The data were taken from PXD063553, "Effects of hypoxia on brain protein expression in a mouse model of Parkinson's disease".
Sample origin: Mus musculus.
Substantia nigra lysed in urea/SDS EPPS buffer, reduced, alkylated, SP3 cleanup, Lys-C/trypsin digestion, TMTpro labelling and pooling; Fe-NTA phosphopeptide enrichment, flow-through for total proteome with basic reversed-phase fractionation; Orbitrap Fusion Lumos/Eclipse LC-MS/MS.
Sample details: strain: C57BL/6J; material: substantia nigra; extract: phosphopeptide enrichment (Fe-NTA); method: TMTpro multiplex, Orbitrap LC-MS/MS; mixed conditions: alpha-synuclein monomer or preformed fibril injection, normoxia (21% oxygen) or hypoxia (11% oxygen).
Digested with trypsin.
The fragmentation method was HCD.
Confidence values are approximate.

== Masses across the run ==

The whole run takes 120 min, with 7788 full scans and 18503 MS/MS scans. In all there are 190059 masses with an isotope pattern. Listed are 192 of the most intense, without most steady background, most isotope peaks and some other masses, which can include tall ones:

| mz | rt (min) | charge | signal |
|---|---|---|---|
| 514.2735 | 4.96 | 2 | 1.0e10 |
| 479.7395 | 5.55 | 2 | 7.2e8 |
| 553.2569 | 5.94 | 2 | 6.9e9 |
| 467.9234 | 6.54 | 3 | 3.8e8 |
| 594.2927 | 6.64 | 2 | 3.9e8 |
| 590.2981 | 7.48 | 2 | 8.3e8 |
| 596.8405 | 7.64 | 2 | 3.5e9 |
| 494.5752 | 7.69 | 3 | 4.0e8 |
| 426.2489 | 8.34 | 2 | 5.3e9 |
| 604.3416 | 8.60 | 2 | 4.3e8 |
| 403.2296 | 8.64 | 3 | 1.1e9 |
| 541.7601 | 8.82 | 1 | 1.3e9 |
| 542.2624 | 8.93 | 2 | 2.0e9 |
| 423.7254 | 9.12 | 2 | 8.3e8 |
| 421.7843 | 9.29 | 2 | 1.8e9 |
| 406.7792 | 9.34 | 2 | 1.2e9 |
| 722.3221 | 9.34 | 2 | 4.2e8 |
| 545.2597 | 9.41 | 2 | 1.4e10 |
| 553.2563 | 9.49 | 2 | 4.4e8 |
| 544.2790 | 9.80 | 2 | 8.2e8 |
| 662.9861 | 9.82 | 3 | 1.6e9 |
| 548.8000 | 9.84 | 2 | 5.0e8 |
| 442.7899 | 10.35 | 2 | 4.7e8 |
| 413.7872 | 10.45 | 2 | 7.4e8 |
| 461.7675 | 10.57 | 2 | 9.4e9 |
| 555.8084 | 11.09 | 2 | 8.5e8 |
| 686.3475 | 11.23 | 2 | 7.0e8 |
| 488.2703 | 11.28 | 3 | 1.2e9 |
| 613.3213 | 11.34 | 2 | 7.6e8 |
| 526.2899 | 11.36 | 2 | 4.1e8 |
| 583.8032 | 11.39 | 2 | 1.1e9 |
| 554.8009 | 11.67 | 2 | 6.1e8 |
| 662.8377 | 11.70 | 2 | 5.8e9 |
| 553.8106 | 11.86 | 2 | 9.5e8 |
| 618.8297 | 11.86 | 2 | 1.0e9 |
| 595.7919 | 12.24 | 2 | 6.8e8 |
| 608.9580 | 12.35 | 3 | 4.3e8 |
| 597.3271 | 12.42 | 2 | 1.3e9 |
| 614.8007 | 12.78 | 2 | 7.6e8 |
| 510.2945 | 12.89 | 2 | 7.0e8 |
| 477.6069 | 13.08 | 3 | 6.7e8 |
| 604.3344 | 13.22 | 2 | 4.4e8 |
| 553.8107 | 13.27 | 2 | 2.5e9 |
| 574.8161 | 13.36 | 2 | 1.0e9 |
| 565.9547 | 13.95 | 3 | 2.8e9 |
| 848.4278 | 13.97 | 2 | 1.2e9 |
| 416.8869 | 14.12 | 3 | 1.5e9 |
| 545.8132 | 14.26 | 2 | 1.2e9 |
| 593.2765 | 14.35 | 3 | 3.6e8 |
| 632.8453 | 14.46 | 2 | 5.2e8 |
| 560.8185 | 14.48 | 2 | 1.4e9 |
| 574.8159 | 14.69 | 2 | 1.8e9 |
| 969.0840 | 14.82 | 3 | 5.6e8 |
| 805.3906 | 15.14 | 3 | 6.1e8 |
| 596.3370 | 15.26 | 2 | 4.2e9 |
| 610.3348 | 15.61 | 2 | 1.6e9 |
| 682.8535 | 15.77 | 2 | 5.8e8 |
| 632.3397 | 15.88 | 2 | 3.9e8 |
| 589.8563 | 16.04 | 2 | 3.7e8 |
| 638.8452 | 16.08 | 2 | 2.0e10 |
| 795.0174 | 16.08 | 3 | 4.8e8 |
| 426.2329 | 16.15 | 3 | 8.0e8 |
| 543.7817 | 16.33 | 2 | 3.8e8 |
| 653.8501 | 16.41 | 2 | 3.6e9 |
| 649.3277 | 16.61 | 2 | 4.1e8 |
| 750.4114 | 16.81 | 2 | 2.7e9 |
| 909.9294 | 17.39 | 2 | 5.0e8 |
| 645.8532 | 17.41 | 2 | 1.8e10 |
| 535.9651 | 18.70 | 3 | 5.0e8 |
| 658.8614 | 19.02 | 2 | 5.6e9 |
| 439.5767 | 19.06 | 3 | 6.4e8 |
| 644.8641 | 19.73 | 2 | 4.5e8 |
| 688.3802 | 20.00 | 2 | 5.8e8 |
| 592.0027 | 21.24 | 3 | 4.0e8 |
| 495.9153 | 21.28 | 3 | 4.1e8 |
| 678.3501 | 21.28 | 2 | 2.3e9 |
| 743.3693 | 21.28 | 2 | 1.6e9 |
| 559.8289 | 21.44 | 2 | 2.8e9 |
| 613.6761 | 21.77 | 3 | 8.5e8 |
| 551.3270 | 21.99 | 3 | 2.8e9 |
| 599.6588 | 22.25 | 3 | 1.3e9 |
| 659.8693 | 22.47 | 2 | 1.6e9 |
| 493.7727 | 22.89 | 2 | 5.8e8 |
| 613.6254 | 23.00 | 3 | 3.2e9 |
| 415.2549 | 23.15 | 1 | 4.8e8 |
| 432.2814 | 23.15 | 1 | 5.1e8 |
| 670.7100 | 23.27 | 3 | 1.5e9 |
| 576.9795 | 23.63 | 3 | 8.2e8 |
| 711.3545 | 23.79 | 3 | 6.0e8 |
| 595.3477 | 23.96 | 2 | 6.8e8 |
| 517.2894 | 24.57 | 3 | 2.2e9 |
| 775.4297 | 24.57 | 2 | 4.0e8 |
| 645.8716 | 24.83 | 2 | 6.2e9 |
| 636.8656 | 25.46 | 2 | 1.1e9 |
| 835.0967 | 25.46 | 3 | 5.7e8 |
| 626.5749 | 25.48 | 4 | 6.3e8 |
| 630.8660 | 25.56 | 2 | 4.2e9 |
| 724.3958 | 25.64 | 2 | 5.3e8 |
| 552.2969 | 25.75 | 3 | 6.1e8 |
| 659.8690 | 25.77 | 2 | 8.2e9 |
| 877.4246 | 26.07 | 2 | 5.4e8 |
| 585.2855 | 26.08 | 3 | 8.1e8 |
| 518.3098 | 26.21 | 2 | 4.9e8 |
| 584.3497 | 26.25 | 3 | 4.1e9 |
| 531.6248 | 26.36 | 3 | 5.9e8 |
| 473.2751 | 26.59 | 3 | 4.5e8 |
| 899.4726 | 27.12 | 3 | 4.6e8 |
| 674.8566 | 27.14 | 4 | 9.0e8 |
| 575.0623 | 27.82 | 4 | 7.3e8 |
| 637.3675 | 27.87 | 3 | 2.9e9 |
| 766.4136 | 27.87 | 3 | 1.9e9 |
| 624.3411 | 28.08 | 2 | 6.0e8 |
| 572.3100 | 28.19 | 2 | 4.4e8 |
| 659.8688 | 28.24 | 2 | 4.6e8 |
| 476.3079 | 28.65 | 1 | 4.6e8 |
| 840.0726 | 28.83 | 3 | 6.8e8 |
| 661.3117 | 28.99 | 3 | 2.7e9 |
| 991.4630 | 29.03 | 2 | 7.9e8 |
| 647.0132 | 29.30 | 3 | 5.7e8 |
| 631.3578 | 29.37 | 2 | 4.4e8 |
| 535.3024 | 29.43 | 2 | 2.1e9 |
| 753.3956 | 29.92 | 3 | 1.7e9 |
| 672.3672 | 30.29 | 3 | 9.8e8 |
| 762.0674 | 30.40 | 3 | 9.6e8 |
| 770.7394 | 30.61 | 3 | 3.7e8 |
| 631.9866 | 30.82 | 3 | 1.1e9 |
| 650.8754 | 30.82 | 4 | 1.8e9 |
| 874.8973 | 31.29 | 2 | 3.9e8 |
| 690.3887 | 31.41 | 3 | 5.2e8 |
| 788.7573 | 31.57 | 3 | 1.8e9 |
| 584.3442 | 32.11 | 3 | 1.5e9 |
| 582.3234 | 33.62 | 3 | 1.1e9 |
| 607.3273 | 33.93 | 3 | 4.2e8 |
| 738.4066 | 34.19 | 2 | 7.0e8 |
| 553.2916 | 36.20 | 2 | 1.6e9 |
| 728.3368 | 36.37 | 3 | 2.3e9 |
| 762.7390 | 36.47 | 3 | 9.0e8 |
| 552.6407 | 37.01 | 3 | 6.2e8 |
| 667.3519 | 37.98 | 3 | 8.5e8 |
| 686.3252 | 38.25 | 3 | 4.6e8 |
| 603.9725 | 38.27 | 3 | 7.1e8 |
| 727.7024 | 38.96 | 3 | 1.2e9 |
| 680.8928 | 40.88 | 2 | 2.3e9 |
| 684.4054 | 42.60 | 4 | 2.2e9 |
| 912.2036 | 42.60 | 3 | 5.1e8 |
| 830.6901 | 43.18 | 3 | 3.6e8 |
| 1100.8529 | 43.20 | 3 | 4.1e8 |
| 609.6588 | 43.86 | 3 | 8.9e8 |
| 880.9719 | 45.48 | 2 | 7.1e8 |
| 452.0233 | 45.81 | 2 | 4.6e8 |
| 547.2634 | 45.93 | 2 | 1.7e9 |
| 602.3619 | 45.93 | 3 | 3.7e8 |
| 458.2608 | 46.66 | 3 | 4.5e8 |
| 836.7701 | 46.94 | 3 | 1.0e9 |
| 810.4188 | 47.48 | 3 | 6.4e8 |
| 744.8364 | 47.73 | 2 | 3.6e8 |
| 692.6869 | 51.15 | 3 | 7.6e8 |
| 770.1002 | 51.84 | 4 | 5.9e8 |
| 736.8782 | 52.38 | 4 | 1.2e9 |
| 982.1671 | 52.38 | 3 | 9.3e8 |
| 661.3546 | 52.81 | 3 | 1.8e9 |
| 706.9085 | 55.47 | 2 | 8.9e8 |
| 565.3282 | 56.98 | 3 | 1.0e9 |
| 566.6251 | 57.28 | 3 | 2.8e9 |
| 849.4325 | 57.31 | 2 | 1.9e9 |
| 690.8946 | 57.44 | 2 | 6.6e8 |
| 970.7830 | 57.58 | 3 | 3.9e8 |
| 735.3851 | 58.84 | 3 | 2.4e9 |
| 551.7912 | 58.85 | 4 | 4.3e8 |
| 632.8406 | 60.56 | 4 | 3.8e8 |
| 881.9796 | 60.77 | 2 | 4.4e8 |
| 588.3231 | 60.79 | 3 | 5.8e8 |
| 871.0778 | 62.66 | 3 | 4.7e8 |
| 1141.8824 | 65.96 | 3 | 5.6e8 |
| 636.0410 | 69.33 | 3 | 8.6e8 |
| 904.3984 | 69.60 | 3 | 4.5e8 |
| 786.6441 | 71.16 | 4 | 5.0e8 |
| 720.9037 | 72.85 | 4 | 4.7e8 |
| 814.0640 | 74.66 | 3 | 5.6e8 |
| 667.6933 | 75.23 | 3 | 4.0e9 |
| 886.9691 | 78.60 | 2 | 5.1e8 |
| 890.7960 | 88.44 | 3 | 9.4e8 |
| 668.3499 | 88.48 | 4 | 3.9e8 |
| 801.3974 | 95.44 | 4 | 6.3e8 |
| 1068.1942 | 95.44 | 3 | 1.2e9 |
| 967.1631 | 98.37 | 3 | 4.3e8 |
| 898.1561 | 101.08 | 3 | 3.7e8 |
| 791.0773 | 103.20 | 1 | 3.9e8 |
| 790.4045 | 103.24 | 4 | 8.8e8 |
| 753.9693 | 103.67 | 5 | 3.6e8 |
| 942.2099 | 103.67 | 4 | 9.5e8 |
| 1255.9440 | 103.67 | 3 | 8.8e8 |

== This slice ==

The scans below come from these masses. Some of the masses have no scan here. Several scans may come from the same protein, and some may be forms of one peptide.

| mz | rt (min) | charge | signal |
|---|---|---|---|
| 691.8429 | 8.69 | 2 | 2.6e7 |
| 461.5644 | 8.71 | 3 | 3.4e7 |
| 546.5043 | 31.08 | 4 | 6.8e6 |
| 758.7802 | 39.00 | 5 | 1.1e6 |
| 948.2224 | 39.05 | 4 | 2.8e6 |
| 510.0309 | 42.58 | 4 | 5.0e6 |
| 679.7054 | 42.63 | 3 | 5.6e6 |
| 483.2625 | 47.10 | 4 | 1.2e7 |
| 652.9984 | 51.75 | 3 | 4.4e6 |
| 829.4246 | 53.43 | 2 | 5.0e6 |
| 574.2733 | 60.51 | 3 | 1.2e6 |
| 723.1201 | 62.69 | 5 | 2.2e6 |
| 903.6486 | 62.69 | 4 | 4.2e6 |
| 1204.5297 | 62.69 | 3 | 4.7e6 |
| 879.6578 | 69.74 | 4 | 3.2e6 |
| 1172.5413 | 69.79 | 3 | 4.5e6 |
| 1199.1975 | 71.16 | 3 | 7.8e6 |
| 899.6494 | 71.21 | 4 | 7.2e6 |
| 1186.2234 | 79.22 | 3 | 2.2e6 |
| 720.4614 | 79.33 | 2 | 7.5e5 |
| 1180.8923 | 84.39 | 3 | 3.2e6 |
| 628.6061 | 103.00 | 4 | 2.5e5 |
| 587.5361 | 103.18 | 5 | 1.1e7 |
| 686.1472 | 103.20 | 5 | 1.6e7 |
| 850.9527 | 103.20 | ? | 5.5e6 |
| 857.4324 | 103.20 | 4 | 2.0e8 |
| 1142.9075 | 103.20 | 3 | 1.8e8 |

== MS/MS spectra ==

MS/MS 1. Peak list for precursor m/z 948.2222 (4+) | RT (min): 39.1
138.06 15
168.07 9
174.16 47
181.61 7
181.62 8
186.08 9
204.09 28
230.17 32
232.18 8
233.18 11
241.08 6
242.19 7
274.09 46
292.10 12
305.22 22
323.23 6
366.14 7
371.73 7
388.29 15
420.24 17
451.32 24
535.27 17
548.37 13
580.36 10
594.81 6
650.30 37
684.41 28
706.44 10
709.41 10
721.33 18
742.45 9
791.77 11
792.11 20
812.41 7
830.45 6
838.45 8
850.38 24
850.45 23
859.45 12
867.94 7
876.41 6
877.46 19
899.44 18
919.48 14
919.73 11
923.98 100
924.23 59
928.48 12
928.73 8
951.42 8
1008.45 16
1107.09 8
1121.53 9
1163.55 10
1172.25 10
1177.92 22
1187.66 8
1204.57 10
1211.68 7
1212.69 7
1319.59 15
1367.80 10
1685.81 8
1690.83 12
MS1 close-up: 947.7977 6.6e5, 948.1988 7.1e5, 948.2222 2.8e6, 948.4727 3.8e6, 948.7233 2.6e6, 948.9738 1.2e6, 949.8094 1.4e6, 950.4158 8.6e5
Proposed peptide: [TMTpro]-DDDAETGLT[Phospho]DGEEK[TMTpro]EEPK[TMTpro]EEEK[TMTpro]
Conf.: 0.99
Also possible: n/a
Source protein: Synaptotagmin-1 (Syt1, P46096)
Ion assignments:
ion	m/z
y1	451.32
y2	580.36
y3	709.41
y4	838.45
y6	1367.80
y6^2	684.41
y12^3	791.77
y21^2	1685.81
b1	420.24
b2	535.27
b3	650.30
b4	721.33
b5	850.38
b6	951.42
b7	1008.45
b8	1121.53
b9-98	1204.57
b10-98	1319.59
intact tag	305.22
y12^3 13C	792.11

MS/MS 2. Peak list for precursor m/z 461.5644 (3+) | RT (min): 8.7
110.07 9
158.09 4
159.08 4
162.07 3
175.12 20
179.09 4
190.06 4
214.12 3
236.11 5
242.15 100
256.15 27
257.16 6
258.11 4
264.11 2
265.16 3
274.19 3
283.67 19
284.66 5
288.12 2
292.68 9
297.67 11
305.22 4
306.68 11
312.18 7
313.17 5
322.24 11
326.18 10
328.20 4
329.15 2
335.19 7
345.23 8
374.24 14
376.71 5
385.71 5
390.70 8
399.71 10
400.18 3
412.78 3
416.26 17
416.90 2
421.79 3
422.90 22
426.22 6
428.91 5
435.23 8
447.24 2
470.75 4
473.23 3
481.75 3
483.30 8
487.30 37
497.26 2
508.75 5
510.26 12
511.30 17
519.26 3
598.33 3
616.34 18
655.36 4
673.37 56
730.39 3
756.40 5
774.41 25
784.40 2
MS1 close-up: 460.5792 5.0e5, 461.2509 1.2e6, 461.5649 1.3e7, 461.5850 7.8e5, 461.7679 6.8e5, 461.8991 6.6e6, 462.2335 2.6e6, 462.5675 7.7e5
Proposed peptide: [TMTpro]-S[Phospho]HTGEAAAVR
Conf.: 0.99
Also possible: n/a
Source protein: Bcl-2-like protein 13 (Bcl2l13, P59017)
Ion assignments:
ion	m/z
y1	175.12
y2	274.19
y3	345.23
y4	416.26
y5	487.30
y6	616.34
y7	673.37
y8	774.41
y1-17	158.09
y2-17	257.16
y3-17	328.20
y6-18	598.33
y7-18	655.36
y8-18	756.40
y9-18^2	447.24
b2-98	511.30
b2-98^2	256.15
b3-98^2	306.68
b4-98^2	335.19
b5-98^2	399.71
b6-98^2	435.23
b7-98^2	470.75
p-98^3	428.91
internal-TG	159.08
internal-AAA	214.12
internal-GEA	258.11
internal-TGE	288.12
internal-GEAA	329.15
H immonium	110.07
intact tag	305.22

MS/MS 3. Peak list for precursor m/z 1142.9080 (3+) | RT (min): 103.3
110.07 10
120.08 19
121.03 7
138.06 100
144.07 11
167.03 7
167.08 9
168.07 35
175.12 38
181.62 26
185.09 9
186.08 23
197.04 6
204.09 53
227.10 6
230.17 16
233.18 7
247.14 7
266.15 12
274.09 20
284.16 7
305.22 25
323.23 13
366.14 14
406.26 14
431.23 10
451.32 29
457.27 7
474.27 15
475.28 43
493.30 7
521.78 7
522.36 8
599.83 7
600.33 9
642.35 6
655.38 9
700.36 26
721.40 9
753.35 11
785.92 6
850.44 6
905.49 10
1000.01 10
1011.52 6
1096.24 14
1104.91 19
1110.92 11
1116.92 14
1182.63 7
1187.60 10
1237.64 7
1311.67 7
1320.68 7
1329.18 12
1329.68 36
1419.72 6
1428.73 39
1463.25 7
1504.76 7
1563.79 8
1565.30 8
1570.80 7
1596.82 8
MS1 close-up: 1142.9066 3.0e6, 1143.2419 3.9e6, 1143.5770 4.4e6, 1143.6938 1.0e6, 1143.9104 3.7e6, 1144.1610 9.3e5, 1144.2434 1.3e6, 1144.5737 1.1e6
Proposed peptide: [TMTpro]-TS[Phospho]PTPSVFVELGEEELEAVTARPEAVER
Conf.: 0.45
Also possible: [TMTpro]-TSPT[Phospho]PSVFVELGEEELEAVTARPEAVER (0.15); other (0.40)
Source protein: Bcl-2-like protein 13 (Bcl2l13, P59017), if the peptide is right
Ion assignments under the best match:
ion	m/z
y1	175.12
y4	474.27
y6	700.36
y11^2	599.83
b1	406.26
y9-17	1011.52
b2-98	475.28
b4-18	753.35
F immonium	120.08
intact tag	305.22
y11^2 13C	600.33

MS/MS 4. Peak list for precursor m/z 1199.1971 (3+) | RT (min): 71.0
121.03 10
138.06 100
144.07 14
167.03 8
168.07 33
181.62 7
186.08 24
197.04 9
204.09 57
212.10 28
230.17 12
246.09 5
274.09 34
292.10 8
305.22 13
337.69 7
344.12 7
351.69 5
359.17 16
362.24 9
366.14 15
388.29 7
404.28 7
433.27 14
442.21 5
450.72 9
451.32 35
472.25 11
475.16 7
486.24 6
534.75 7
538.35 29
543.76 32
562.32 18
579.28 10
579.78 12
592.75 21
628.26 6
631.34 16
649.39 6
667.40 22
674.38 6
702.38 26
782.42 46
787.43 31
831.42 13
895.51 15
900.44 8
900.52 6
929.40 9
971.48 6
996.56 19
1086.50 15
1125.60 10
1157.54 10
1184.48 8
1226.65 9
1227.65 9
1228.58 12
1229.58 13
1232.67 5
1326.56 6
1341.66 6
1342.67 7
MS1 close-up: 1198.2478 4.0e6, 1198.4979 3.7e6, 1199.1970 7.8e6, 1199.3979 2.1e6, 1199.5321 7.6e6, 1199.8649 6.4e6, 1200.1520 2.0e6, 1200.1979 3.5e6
Proposed peptide: [TMTpro]-GAES[Phospho]AES[Phospho]ADAAIMNNDPNFTETIDESK[TMTpro]
Conf.: 0.99
Also possible: n/a
Source protein: Contactin-associated protein-like 2 (Cntnap2, Q9CPW0)
Ion assignments:
ion	m/z
y1	451.32
y2	538.35
y3	667.40
y4	782.42
y5	895.51
y6	996.56
y7	1125.60
y8	1226.65
b1	362.24
b2	433.27
b3	562.32
b6	929.40
y3-18	649.39
b4-98	631.34
b5-98	702.38
b6-98	831.42
b9-98	1184.48
b11-98	1326.56
internal-NND	344.12
internal-PNF	359.17
internal-MNND	475.16
intact tag	305.22
y8 13C	1227.65

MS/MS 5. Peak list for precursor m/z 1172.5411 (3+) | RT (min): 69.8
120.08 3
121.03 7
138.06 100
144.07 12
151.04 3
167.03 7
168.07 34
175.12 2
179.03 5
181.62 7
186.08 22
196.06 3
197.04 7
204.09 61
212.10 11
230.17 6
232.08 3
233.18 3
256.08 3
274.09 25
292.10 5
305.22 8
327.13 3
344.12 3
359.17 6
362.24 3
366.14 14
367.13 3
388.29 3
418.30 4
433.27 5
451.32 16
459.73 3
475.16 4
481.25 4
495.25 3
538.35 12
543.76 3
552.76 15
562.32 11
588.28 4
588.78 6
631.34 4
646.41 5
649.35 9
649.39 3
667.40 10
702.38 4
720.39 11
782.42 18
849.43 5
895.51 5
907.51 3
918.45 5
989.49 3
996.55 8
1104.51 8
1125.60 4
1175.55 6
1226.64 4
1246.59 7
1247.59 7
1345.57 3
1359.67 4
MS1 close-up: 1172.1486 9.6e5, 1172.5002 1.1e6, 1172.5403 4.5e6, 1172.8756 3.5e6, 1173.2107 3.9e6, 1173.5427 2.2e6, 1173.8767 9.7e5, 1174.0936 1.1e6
Against scan 4, the neutral mass is about 79.97 Da lighter. Recurring here: scan 4's y1, y2, y3, y4, y5, y6, y7 and y8. Shifted by that mass: scan 4's b6 to 849.43.
Proposed peptide: [TMTpro]-GAESAES[Phospho]ADAAIMNNDPNFTETIDESK[TMTpro]
Conf.: 0.99
Also possible: n/a
Source protein: Contactin-associated protein-like 2 (Cntnap2, Q9CPW0)
Ion assignments:
ion	m/z
y1	451.32
y2	538.35
y3	667.40
y4	782.42
y5	895.51
y6	996.55
y7	1125.60
y8	1226.64
b1	362.24
b2	433.27
b3	562.32
b4	649.35
b5	720.39
b6	849.43
y3-18	649.39
b4-18	631.34
b5-18	702.38
b7-98	918.45
b8-98	989.49
b9-98	1104.51
b10-98	1175.55
b11-98	1246.59
b12-98	1359.67
internal-NDP	327.13
internal-NND	344.12
internal-IMN	359.17
internal-MNND	475.16
F immonium	120.08
intact tag	305.22
b11-98 13C	1247.59

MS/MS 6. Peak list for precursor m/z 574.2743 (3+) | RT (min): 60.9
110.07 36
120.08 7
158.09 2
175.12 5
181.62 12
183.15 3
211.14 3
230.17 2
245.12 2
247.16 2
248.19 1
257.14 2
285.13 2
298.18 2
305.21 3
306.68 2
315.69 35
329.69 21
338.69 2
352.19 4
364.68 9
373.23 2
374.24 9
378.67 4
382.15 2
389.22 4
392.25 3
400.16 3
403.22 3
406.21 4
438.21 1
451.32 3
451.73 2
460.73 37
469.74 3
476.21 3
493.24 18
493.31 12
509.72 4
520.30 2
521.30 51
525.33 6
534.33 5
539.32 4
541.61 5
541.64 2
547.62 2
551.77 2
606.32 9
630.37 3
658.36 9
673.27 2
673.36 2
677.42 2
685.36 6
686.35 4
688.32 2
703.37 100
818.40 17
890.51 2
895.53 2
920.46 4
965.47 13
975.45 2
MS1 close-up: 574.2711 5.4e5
Proposed peptide: [TMTpro]-S[Phospho]FHFDPLSSGSR
Conf.: 0.99
Also possible: n/a
Source protein: Palmitoyltransferase ZDHHC5 (Zdhhc5, Q8VDZ4)
Ion assignments:
ion	m/z
y1	175.12
y4	406.21
y5	493.24
y6	606.32
y7	703.37
y7^2	352.19
y8	818.40
y9	965.47
y10^2	551.77
b3^2	378.67
b5^2	509.72
y1-17	158.09
y2-17	245.12
y5-17	476.21
y7-18	685.36
y7-17	686.35
b2-98	521.30
b3-98	658.36
b3-98^2	329.69
b4-98^2	403.22
b5-98	920.46
b5-98^2	460.73
p-98^3	541.61
internal-PL-28	183.15
internal-PL	211.14
internal-FH-28	257.14
internal-FH	285.13
internal-PLS	298.18
internal-HFD	400.16
H immonium	110.07
F immonium	120.08
intact tag	305.21

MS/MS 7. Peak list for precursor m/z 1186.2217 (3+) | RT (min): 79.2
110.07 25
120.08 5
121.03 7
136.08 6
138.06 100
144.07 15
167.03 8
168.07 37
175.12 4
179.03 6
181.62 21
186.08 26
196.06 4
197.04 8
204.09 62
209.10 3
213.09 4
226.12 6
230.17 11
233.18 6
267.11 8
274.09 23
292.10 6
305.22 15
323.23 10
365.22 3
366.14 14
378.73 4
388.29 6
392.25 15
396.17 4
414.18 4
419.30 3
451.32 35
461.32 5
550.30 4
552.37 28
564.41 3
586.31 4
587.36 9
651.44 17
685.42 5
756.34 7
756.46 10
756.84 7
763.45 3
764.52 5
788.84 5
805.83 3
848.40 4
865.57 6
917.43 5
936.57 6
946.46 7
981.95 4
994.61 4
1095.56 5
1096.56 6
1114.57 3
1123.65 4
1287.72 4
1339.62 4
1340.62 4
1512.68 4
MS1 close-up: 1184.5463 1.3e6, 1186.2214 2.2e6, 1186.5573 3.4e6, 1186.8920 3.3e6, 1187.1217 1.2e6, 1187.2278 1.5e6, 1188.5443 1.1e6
Proposed peptide: [TMTpro]-RGSM[Oxidation]FY[Phospho]DEDGDLAHEFYEETIVTK[TMTpro]
Conf.: 0.45
Also possible: [TMTpro]-RGS[Phospho]M[Oxidation]FYDEDGDLAHEFYEETIVTK[TMTpro] (0.35); [TMTpro]-RGSM[Oxidation]FYDEDGDLAHEFY[Phospho]EETIVTK[TMTpro] (0.05)
Source protein: Tumor suppressor candidate 2 (Tusc2, Q9WVF8)
Ion assignments under the best match:
ion	m/z
y1	451.32
y2	552.37
y3	651.44
y4	764.52
y5	865.57
y6	994.61
y7	1123.65
b1	461.32
b3-18	587.36
internal-HEF-18	396.17
internal-HEF	414.18
H immonium	110.07
F immonium	120.08
Y immonium	136.08
intact tag	305.22

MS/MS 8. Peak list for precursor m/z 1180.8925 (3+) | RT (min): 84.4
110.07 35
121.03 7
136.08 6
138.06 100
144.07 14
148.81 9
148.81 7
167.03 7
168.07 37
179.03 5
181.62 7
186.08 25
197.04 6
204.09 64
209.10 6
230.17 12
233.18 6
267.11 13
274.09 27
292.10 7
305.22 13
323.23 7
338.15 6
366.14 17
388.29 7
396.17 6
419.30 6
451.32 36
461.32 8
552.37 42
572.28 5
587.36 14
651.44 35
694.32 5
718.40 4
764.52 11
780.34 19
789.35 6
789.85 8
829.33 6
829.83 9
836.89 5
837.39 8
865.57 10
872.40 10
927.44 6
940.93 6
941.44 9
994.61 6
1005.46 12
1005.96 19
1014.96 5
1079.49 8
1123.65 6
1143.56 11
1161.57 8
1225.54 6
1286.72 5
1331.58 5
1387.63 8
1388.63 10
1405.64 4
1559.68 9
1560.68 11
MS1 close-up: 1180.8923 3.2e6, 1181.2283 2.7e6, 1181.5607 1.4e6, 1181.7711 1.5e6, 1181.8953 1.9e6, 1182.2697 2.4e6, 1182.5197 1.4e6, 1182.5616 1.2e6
Proposed peptide: [TMTpro]-RGS[Phospho]MFYDEDGDLAHEFYEETIVTK[TMTpro]
Conf.: 0.99
Also possible: n/a
Source protein: Tumor suppressor candidate 2 (Tusc2, Q9WVF8)
Ion assignments:
ion	m/z
y1	451.32
y2	552.37
y3	651.44
y4	764.52
y5	865.57
y6	994.61
y7	1123.65
y8	1286.72
b1	461.32
b11^2	829.33
b3-98	587.36
b4-98	718.40
b7-98	1143.56
b7-98^2	572.28
b9-98	1387.63
b9-98^2	694.32
b11-98	1559.68
b11-98^2	780.34
b12-98^2	836.89
b13-98^2	872.40
b14-98^2	940.93
b15-98^2	1005.46
internal-AHE	338.15
H immonium	110.07
Y immonium	136.08
intact tag	305.22
b11^2 13C	829.83
b12-98^2 13C	837.39
b14-98^2 13C	941.44
b15-98^2 13C	1005.96
b9-98 13C	1388.63
b11-98 13C	1560.68

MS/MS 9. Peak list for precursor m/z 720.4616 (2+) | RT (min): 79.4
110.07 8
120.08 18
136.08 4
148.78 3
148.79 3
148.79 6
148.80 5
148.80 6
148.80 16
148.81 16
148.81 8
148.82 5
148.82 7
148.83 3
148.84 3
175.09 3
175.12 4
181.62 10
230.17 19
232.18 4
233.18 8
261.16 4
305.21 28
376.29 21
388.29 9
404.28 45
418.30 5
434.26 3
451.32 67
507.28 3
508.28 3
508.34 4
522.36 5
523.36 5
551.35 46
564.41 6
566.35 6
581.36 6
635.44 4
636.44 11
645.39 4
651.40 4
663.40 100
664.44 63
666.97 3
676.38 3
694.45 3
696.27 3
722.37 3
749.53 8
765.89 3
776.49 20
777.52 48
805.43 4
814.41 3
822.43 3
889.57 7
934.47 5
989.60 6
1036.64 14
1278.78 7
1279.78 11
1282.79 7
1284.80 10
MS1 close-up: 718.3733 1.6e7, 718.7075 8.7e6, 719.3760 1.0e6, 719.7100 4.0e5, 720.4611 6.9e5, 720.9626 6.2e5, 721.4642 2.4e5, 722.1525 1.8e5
Proposed peptide: [TMTpro]-VFLLPDK[TMTpro]
Conf.: 0.99
Also possible: n/a
Source protein: Synaptotagmin-1 (Syt1, P46096) (or a close relative)
Ion assignments:
ion	m/z
y1	451.32
y2	566.35
y3	663.40
y4	776.49
y5	889.57
y6	1036.64
b1	404.28
b2	551.35
b3	664.44
b4	777.52
b6	989.60
y3-18	645.39
a1	376.29
a2	523.36
a3	636.44
a4	749.53
internal-FL	261.16
F immonium	120.08
intact tag	305.21

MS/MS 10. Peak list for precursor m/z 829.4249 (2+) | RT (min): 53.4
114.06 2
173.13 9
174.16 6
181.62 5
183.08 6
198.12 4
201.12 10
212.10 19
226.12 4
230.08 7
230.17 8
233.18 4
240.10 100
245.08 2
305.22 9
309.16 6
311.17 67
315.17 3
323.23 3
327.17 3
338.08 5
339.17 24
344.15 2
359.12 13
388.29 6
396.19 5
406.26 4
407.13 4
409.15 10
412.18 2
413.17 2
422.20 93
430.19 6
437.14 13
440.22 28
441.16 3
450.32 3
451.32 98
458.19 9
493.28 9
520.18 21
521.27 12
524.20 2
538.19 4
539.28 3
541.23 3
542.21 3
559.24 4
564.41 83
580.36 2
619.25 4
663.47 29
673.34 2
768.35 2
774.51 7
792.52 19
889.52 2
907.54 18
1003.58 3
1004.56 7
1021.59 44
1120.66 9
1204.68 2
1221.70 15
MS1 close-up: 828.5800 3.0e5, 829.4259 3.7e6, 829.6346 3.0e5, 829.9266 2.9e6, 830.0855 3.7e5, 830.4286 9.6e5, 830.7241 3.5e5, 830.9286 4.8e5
Proposed peptide: [Acetyl]-AS[Phospho]GVTVNDEVIK[TMTpro]
Conf.: 0.99
Also possible: n/a
Source protein: Cofilin-2 (Cfl2, P45591)
Ion assignments:
ion	m/z
y1	451.32
y2	564.41
y3	663.47
y4	792.52
y5	907.54
y6	1021.59
y7	1120.66
y8	1221.70
b1	114.06
b3	338.08
b4	437.14
b5	538.19
y4-18	774.51
y6-18	1003.58
y6-17	1004.56
y8-17	1204.68
b2-98	183.08
b3-98	240.10
b4-98	339.17
b5-98	440.22
b5-18	520.18
b6-98	539.28
b6-18	619.25
b8-98	768.35
a4	409.15
internal-VT-28	173.13
internal-VT	201.12
internal-ND	230.08
internal-DE	245.08
internal-TVN	315.17
internal-DEV	344.15
internal-NDE	359.12
internal-TVND	430.19
internal-VNDE	458.19
intact tag	305.22

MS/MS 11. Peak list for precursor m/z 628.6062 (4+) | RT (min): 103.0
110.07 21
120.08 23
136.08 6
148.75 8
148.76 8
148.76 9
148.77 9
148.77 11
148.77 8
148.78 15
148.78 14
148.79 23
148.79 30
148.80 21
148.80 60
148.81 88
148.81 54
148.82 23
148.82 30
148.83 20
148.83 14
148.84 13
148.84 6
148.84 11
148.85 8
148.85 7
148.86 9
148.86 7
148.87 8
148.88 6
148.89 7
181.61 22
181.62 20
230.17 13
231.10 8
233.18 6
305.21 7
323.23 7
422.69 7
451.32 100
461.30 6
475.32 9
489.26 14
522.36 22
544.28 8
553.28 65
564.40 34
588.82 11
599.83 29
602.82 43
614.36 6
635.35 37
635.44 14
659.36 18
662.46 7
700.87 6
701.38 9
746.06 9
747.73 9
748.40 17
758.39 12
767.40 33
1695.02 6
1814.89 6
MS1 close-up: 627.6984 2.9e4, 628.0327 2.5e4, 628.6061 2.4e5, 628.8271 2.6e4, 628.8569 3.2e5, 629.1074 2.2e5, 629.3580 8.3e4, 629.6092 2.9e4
Proposed peptide: [TMTpro]-TAHSFEQVLTDITEAIK[TMTpro]
Conf.: 0.99
Also possible: n/a
Source protein: Neuronal migration protein doublecortin (Dcx, O88809) (or a close relative)
Ion assignments:
ion	m/z
y1	451.32
y2	564.40
y3	635.44
b3	614.36
b6^2	489.26
b7^2	553.28
b8^2	602.82
b9^2	659.36
b11^2	767.40
b7-18^2	544.28
b10-18^2	700.87
b11-18^2	758.39
H immonium	110.07
F immonium	120.08
intact tag	305.21
b10-18^2 13C	701.38

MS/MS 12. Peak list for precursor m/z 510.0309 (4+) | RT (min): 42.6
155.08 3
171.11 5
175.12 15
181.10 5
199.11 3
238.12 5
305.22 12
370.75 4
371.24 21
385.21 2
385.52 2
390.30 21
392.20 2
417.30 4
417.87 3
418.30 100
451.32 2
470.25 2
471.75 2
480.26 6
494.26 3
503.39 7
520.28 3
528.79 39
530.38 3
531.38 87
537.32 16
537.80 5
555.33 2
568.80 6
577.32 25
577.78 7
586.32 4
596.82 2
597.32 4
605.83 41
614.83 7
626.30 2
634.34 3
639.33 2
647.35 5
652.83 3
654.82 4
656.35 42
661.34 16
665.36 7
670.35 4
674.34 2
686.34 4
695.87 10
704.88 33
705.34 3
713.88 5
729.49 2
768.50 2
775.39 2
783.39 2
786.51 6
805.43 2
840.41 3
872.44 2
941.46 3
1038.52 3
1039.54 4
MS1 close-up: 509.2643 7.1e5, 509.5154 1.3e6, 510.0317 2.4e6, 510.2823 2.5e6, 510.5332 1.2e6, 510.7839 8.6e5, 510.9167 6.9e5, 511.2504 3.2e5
Proposed peptide: [TMTpro]-LLPTGPPHREPS[Phospho]PVR
Conf.: 0.99
Also possible: n/a
Source protein: Palmitoyltransferase ZDHHC5 (Zdhhc5, Q8VDZ4)
Ion assignments:
ion	m/z
y1	175.12
y3	371.24
y9^2	577.78
y9^3	385.52
y10^2	626.30
y10^3	417.87
y11^2	654.82
y12^2	705.34
b1	418.30
b2	531.38
b4	729.49
b5	786.51
y5-98	537.32
y8-98^2	480.26
y9-98^2	528.79
y10-98^2	577.32
y11-98^2	605.83
y12-98^2	656.35
y13-98^2	704.88
b5-18	768.50
a1	390.30
a2	503.39
internal-GP	155.08
internal-PT-28	171.11
internal-PT-18	181.10
internal-PT	199.11
intact tag	305.22

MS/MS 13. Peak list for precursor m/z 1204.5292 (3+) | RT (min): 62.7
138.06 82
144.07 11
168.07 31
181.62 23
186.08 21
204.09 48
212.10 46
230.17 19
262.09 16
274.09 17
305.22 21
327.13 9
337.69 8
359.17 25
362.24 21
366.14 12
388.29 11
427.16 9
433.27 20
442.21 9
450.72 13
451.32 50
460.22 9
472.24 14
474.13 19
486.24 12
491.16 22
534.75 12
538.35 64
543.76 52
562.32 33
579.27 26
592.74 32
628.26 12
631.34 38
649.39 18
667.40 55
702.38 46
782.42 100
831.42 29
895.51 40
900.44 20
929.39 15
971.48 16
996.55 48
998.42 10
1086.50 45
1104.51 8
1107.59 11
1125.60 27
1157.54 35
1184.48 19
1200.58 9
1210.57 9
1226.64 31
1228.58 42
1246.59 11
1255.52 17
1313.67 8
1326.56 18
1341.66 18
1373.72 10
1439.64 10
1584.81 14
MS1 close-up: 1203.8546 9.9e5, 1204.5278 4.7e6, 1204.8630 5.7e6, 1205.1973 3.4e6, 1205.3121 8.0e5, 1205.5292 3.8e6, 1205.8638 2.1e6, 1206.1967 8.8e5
Against scan 4, the neutral mass is about 16.00 Da heavier. Recurring here: that scan's y1, y2, y3, y4, y5, y6, y7 and y8.
Proposed peptide: [TMTpro]-GAES[Phospho]AES[Phospho]ADAAIM[Oxidation]NNDPNFTETIDESK[TMTpro]
Conf.: 0.99
Also possible: n/a
Source protein: Contactin-associated protein-like 2 (Cntnap2, Q9CPW0)
Ion assignments:
ion	m/z
y1	451.32
y2	538.35
y3	667.40
y4	782.42
y5	895.51
y6	996.55
y7	1125.60
y8	1226.64
y9	1373.72
y11	1584.81
b1	362.24
b2	433.27
b3	562.32
b6	929.39
y3-18	649.39
y7-18	1107.59
b4-98	631.34
b5-98	702.38
b6-98	831.42
b7-98	998.42
b9-98	1184.48
b10-98	1255.52
b11-98	1326.56
b12-98	1439.64
internal-PN	212.10
internal-M[Oxidation]N	262.09
internal-NDP	327.13
internal-PNF	359.17
internal-PNFT	460.22
internal-M[Oxidation]NND	491.16
intact tag	305.22

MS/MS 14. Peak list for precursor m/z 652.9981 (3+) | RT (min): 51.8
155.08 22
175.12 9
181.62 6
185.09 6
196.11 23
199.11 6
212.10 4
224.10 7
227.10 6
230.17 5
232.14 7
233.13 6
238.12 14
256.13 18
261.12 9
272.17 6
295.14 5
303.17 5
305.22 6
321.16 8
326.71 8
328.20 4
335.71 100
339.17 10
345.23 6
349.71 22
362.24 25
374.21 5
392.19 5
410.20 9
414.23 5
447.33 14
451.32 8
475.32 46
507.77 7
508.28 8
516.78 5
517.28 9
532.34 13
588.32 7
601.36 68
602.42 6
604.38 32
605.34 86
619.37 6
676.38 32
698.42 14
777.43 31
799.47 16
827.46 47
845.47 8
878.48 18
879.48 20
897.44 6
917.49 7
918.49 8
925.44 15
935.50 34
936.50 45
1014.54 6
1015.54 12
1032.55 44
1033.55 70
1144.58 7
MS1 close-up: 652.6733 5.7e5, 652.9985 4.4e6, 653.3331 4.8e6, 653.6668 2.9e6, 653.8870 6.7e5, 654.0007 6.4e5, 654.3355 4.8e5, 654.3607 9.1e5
Proposed peptide: [TMTpro]-GLGS[Phospho]PEPGTTAPYLGR
Conf.: 0.99
Also possible: n/a
Source protein: Palmitoyltransferase ZDHHC5 (Zdhhc5, Q8VDZ4)
Ion assignments:
ion	m/z
y1	175.12
y2	232.14
y3	345.23
y5	605.34
y5^2	303.17
y6	676.38
y7	777.43
y8	878.48
y9	935.50
y10	1032.55
y10^2	516.78
b1	362.24
b2	475.32
b3	532.34
b6	925.44
y3-17	328.20
y5-17	588.32
y9-18	917.49
y10-18	1014.54
y10-18^2	507.77
b4-98	601.36
b5-98	698.42
b6-98	827.46
a2	447.33
a6	897.44
internal-PG	155.08
internal-PE-28	199.11
internal-PE	227.10
internal-PY-28	233.13
internal-PGT-18	238.12
internal-PGT	256.13
internal-PY	261.12
internal-PYL	374.21
intact tag	305.22
y10-18^2 13C	508.28
y8 13C	879.48

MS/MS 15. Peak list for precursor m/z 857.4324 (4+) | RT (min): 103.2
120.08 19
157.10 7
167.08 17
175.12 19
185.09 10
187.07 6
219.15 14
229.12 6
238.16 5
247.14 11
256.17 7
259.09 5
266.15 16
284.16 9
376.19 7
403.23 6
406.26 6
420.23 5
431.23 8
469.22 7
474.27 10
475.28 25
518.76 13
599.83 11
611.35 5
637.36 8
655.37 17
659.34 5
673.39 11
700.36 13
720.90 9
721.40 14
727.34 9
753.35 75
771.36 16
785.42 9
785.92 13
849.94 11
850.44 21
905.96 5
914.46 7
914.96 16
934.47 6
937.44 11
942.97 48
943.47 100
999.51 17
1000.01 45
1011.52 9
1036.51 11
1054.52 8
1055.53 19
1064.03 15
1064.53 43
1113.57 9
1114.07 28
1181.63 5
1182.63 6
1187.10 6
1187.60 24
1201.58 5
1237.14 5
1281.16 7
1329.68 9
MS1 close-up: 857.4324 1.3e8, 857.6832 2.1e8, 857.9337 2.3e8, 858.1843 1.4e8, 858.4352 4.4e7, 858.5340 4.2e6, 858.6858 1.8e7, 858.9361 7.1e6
Proposed peptide: [TMTpro]-TS[Phospho]PTPSVFVELGEEELEAVTARPEAVER
Conf.: 0.98
Also possible: n/a
Source protein: Bcl-2-like protein 13 (Bcl2l13, P59017)
Ion assignments:
ion	m/z
y1	175.12
y3	403.23
y4	474.27
y6	700.36
y11^2	599.83
y13^2	720.90
y14^2	785.42
y15^2	849.94
y16^2	914.46
y17^2	942.97
y18^2	999.51
y19^2	1064.03
y20^2	1113.57
y21^2	1187.10
b1	406.26
b4	771.36
b7	1054.52
b8	1201.58
y9-17	1011.52
y11-17	1181.63
y19-17^2	1055.53
b2-98	475.28
b4-98	673.39
b4-18	753.35
b6-18	937.44
b7-18	1036.51
internal-PS-28	157.10
internal-PS-18	167.08
internal-PS	185.09
internal-GE	187.07
internal-VF-28	219.15
internal-VE	229.12
internal-VF	247.14
internal-EE	259.09
internal-PSV-18	266.15
internal-PSV	284.16
internal-FVE	376.19
internal-PSVF	431.23
internal-PSVFVE	659.34
F immonium	120.08
y13^2 13C	721.40
y14^2 13C	785.92
y15^2 13C	850.44
y17^2 13C	943.47
y11-17 13C	1182.63

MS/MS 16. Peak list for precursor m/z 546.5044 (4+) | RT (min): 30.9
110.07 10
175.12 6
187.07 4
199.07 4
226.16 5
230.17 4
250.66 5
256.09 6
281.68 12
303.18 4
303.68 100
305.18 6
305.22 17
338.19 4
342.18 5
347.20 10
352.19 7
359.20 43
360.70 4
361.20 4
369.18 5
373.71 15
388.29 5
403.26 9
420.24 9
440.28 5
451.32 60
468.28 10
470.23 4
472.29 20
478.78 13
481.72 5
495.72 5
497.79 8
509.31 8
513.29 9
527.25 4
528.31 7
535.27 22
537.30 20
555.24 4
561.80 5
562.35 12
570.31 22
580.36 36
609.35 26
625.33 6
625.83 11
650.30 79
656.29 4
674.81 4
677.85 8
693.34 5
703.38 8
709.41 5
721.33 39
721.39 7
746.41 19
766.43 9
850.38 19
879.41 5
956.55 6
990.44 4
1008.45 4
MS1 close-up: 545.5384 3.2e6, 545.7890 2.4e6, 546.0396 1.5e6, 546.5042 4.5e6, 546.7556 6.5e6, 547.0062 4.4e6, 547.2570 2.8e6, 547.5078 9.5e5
Compared with scan 1, this peptide measures about 1606.87 Da lighter. The peaks in common include that scan's b2, b3, b4, b5, b7, y1, y2 and y3.
Proposed peptide: [TMTpro]-DDDAETGLT[Phospho]DGEEK[TMTpro]
Conf.: 0.55
Also possible: [TMTpro]-DDDAET[Phospho]GLTDGEEK[TMTpro] (0.40)
Source protein: Synaptotagmin-1 (Syt1, P46096)
Ion assignments under the best match:
ion	m/z
y1	451.32
y1^2	226.16
y2	580.36
y3	709.41
y4	766.43
b1	420.24
b2	535.27
b3	650.30
b4	721.33
b5	850.38
b7	1008.45
y2-18	562.35
y2-18^2	281.68
b7-18	990.44
a4	693.34
intact tag	305.22

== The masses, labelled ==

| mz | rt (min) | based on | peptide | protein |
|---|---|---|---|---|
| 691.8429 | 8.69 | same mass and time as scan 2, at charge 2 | [TMTpro]-S[Phospho]HTGEAAAVR | Bcl2l13 |
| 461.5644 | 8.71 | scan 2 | [TMTpro]-S[Phospho]HTGEAAAVR | Bcl2l13 |
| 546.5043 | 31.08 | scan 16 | [TMTpro]-DDDAETGLT[Phospho]DGEEK[TMTpro] (site uncertain) | Syt1 |
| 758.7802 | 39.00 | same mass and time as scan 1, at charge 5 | [TMTpro]-DDDAETGLT[Phospho]DGEEK[TMTpro]EEPK[TMTpro]EEEK[TMTpro] | Syt1 |
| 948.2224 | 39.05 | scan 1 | [TMTpro]-DDDAETGLT[Phospho]DGEEK[TMTpro]EEPK[TMTpro]EEEK[TMTpro] | Syt1 |
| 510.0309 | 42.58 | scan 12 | [TMTpro]-LLPTGPPHREPS[Phospho]PVR | Zdhhc5 |
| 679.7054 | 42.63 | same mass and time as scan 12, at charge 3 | [TMTpro]-LLPTGPPHREPS[Phospho]PVR | Zdhhc5 |
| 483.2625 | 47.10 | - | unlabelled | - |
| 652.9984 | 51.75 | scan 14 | [TMTpro]-GLGS[Phospho]PEPGTTAPYLGR | Zdhhc5 |
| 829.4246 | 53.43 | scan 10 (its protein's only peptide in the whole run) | [Acetyl]-AS[Phospho]GVTVNDEVIK[TMTpro] | Cfl2 (rests on one peptide) |
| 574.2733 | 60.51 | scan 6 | [TMTpro]-S[Phospho]FHFDPLSSGSR | Zdhhc5 |
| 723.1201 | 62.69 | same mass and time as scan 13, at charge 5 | [TMTpro]-GAES[Phospho]AES[Phospho]ADAAIM[Oxidation]NNDPNFTETIDESK[TMTpro] | Cntnap2 |
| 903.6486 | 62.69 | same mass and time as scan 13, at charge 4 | [TMTpro]-GAES[Phospho]AES[Phospho]ADAAIM[Oxidation]NNDPNFTETIDESK[TMTpro] | Cntnap2 |
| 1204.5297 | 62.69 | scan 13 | [TMTpro]-GAES[Phospho]AES[Phospho]ADAAIM[Oxidation]NNDPNFTETIDESK[TMTpro] | Cntnap2 |
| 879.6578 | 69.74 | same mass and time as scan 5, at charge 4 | [TMTpro]-GAESAES[Phospho]ADAAIMNNDPNFTETIDESK[TMTpro] | Cntnap2 |
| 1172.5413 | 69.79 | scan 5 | [TMTpro]-GAESAES[Phospho]ADAAIMNNDPNFTETIDESK[TMTpro] | Cntnap2 |
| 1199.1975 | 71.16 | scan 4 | [TMTpro]-GAES[Phospho]AES[Phospho]ADAAIMNNDPNFTETIDESK[TMTpro] | Cntnap2 |
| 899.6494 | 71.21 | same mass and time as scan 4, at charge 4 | [TMTpro]-GAES[Phospho]AES[Phospho]ADAAIMNNDPNFTETIDESK[TMTpro] | Cntnap2 |
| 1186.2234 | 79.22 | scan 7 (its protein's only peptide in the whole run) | [TMTpro]-RGSM[Oxidation]FY[Phospho]DEDGDLAHEFYEETIVTK[TMTpro] (site uncertain) | Tusc2 (rests on one peptide) |
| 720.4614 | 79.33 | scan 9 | [TMTpro]-VFLLPDK[TMTpro] | Syt1 (or a close relative) |
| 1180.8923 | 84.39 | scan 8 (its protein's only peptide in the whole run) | [TMTpro]-RGS[Phospho]MFYDEDGDLAHEFYEETIVTK[TMTpro] | Tusc2 (rests on one peptide) |
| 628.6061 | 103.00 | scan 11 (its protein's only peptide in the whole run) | [TMTpro]-TAHSFEQVLTDITEAIK[TMTpro] | Dcx (or a close relative) (rests on one peptide) |
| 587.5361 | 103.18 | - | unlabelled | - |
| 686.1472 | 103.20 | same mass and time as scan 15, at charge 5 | [TMTpro]-TS[Phospho]PTPSVFVELGEEELEAVTARPEAVER | Bcl2l13 |
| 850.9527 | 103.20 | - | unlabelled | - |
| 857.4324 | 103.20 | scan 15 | [TMTpro]-TS[Phospho]PTPSVFVELGEEELEAVTARPEAVER | Bcl2l13 |
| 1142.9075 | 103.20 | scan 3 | [TMTpro]-TS[Phospho]PTPSVFVELGEEELEAVTARPEAVER (only a guess) | Bcl2l13, if the peptide is right |

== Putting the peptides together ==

- Scans 1, 9 and 16: 3 peptides of Synaptotagmin-1 (Syt1, P46096). These scans cover residues 120-141 and 183-189 of its 421 residues. 1 of the peptides could also come from a close relative.
- Scans 2 and 15: 2 peptides of Bcl-2-like protein 13 (Bcl2l13, P59017). These scans cover residues 342-369 and 387-396 of its 434 residues. Scan 3 may belong here too.
- Scans 6, 12 and 14: 3 peptides of Palmitoyltransferase ZDHHC5 (Zdhhc5, Q8VDZ4). These scans cover residues 415-426, 518-532 and 618-633 of its 715 residues.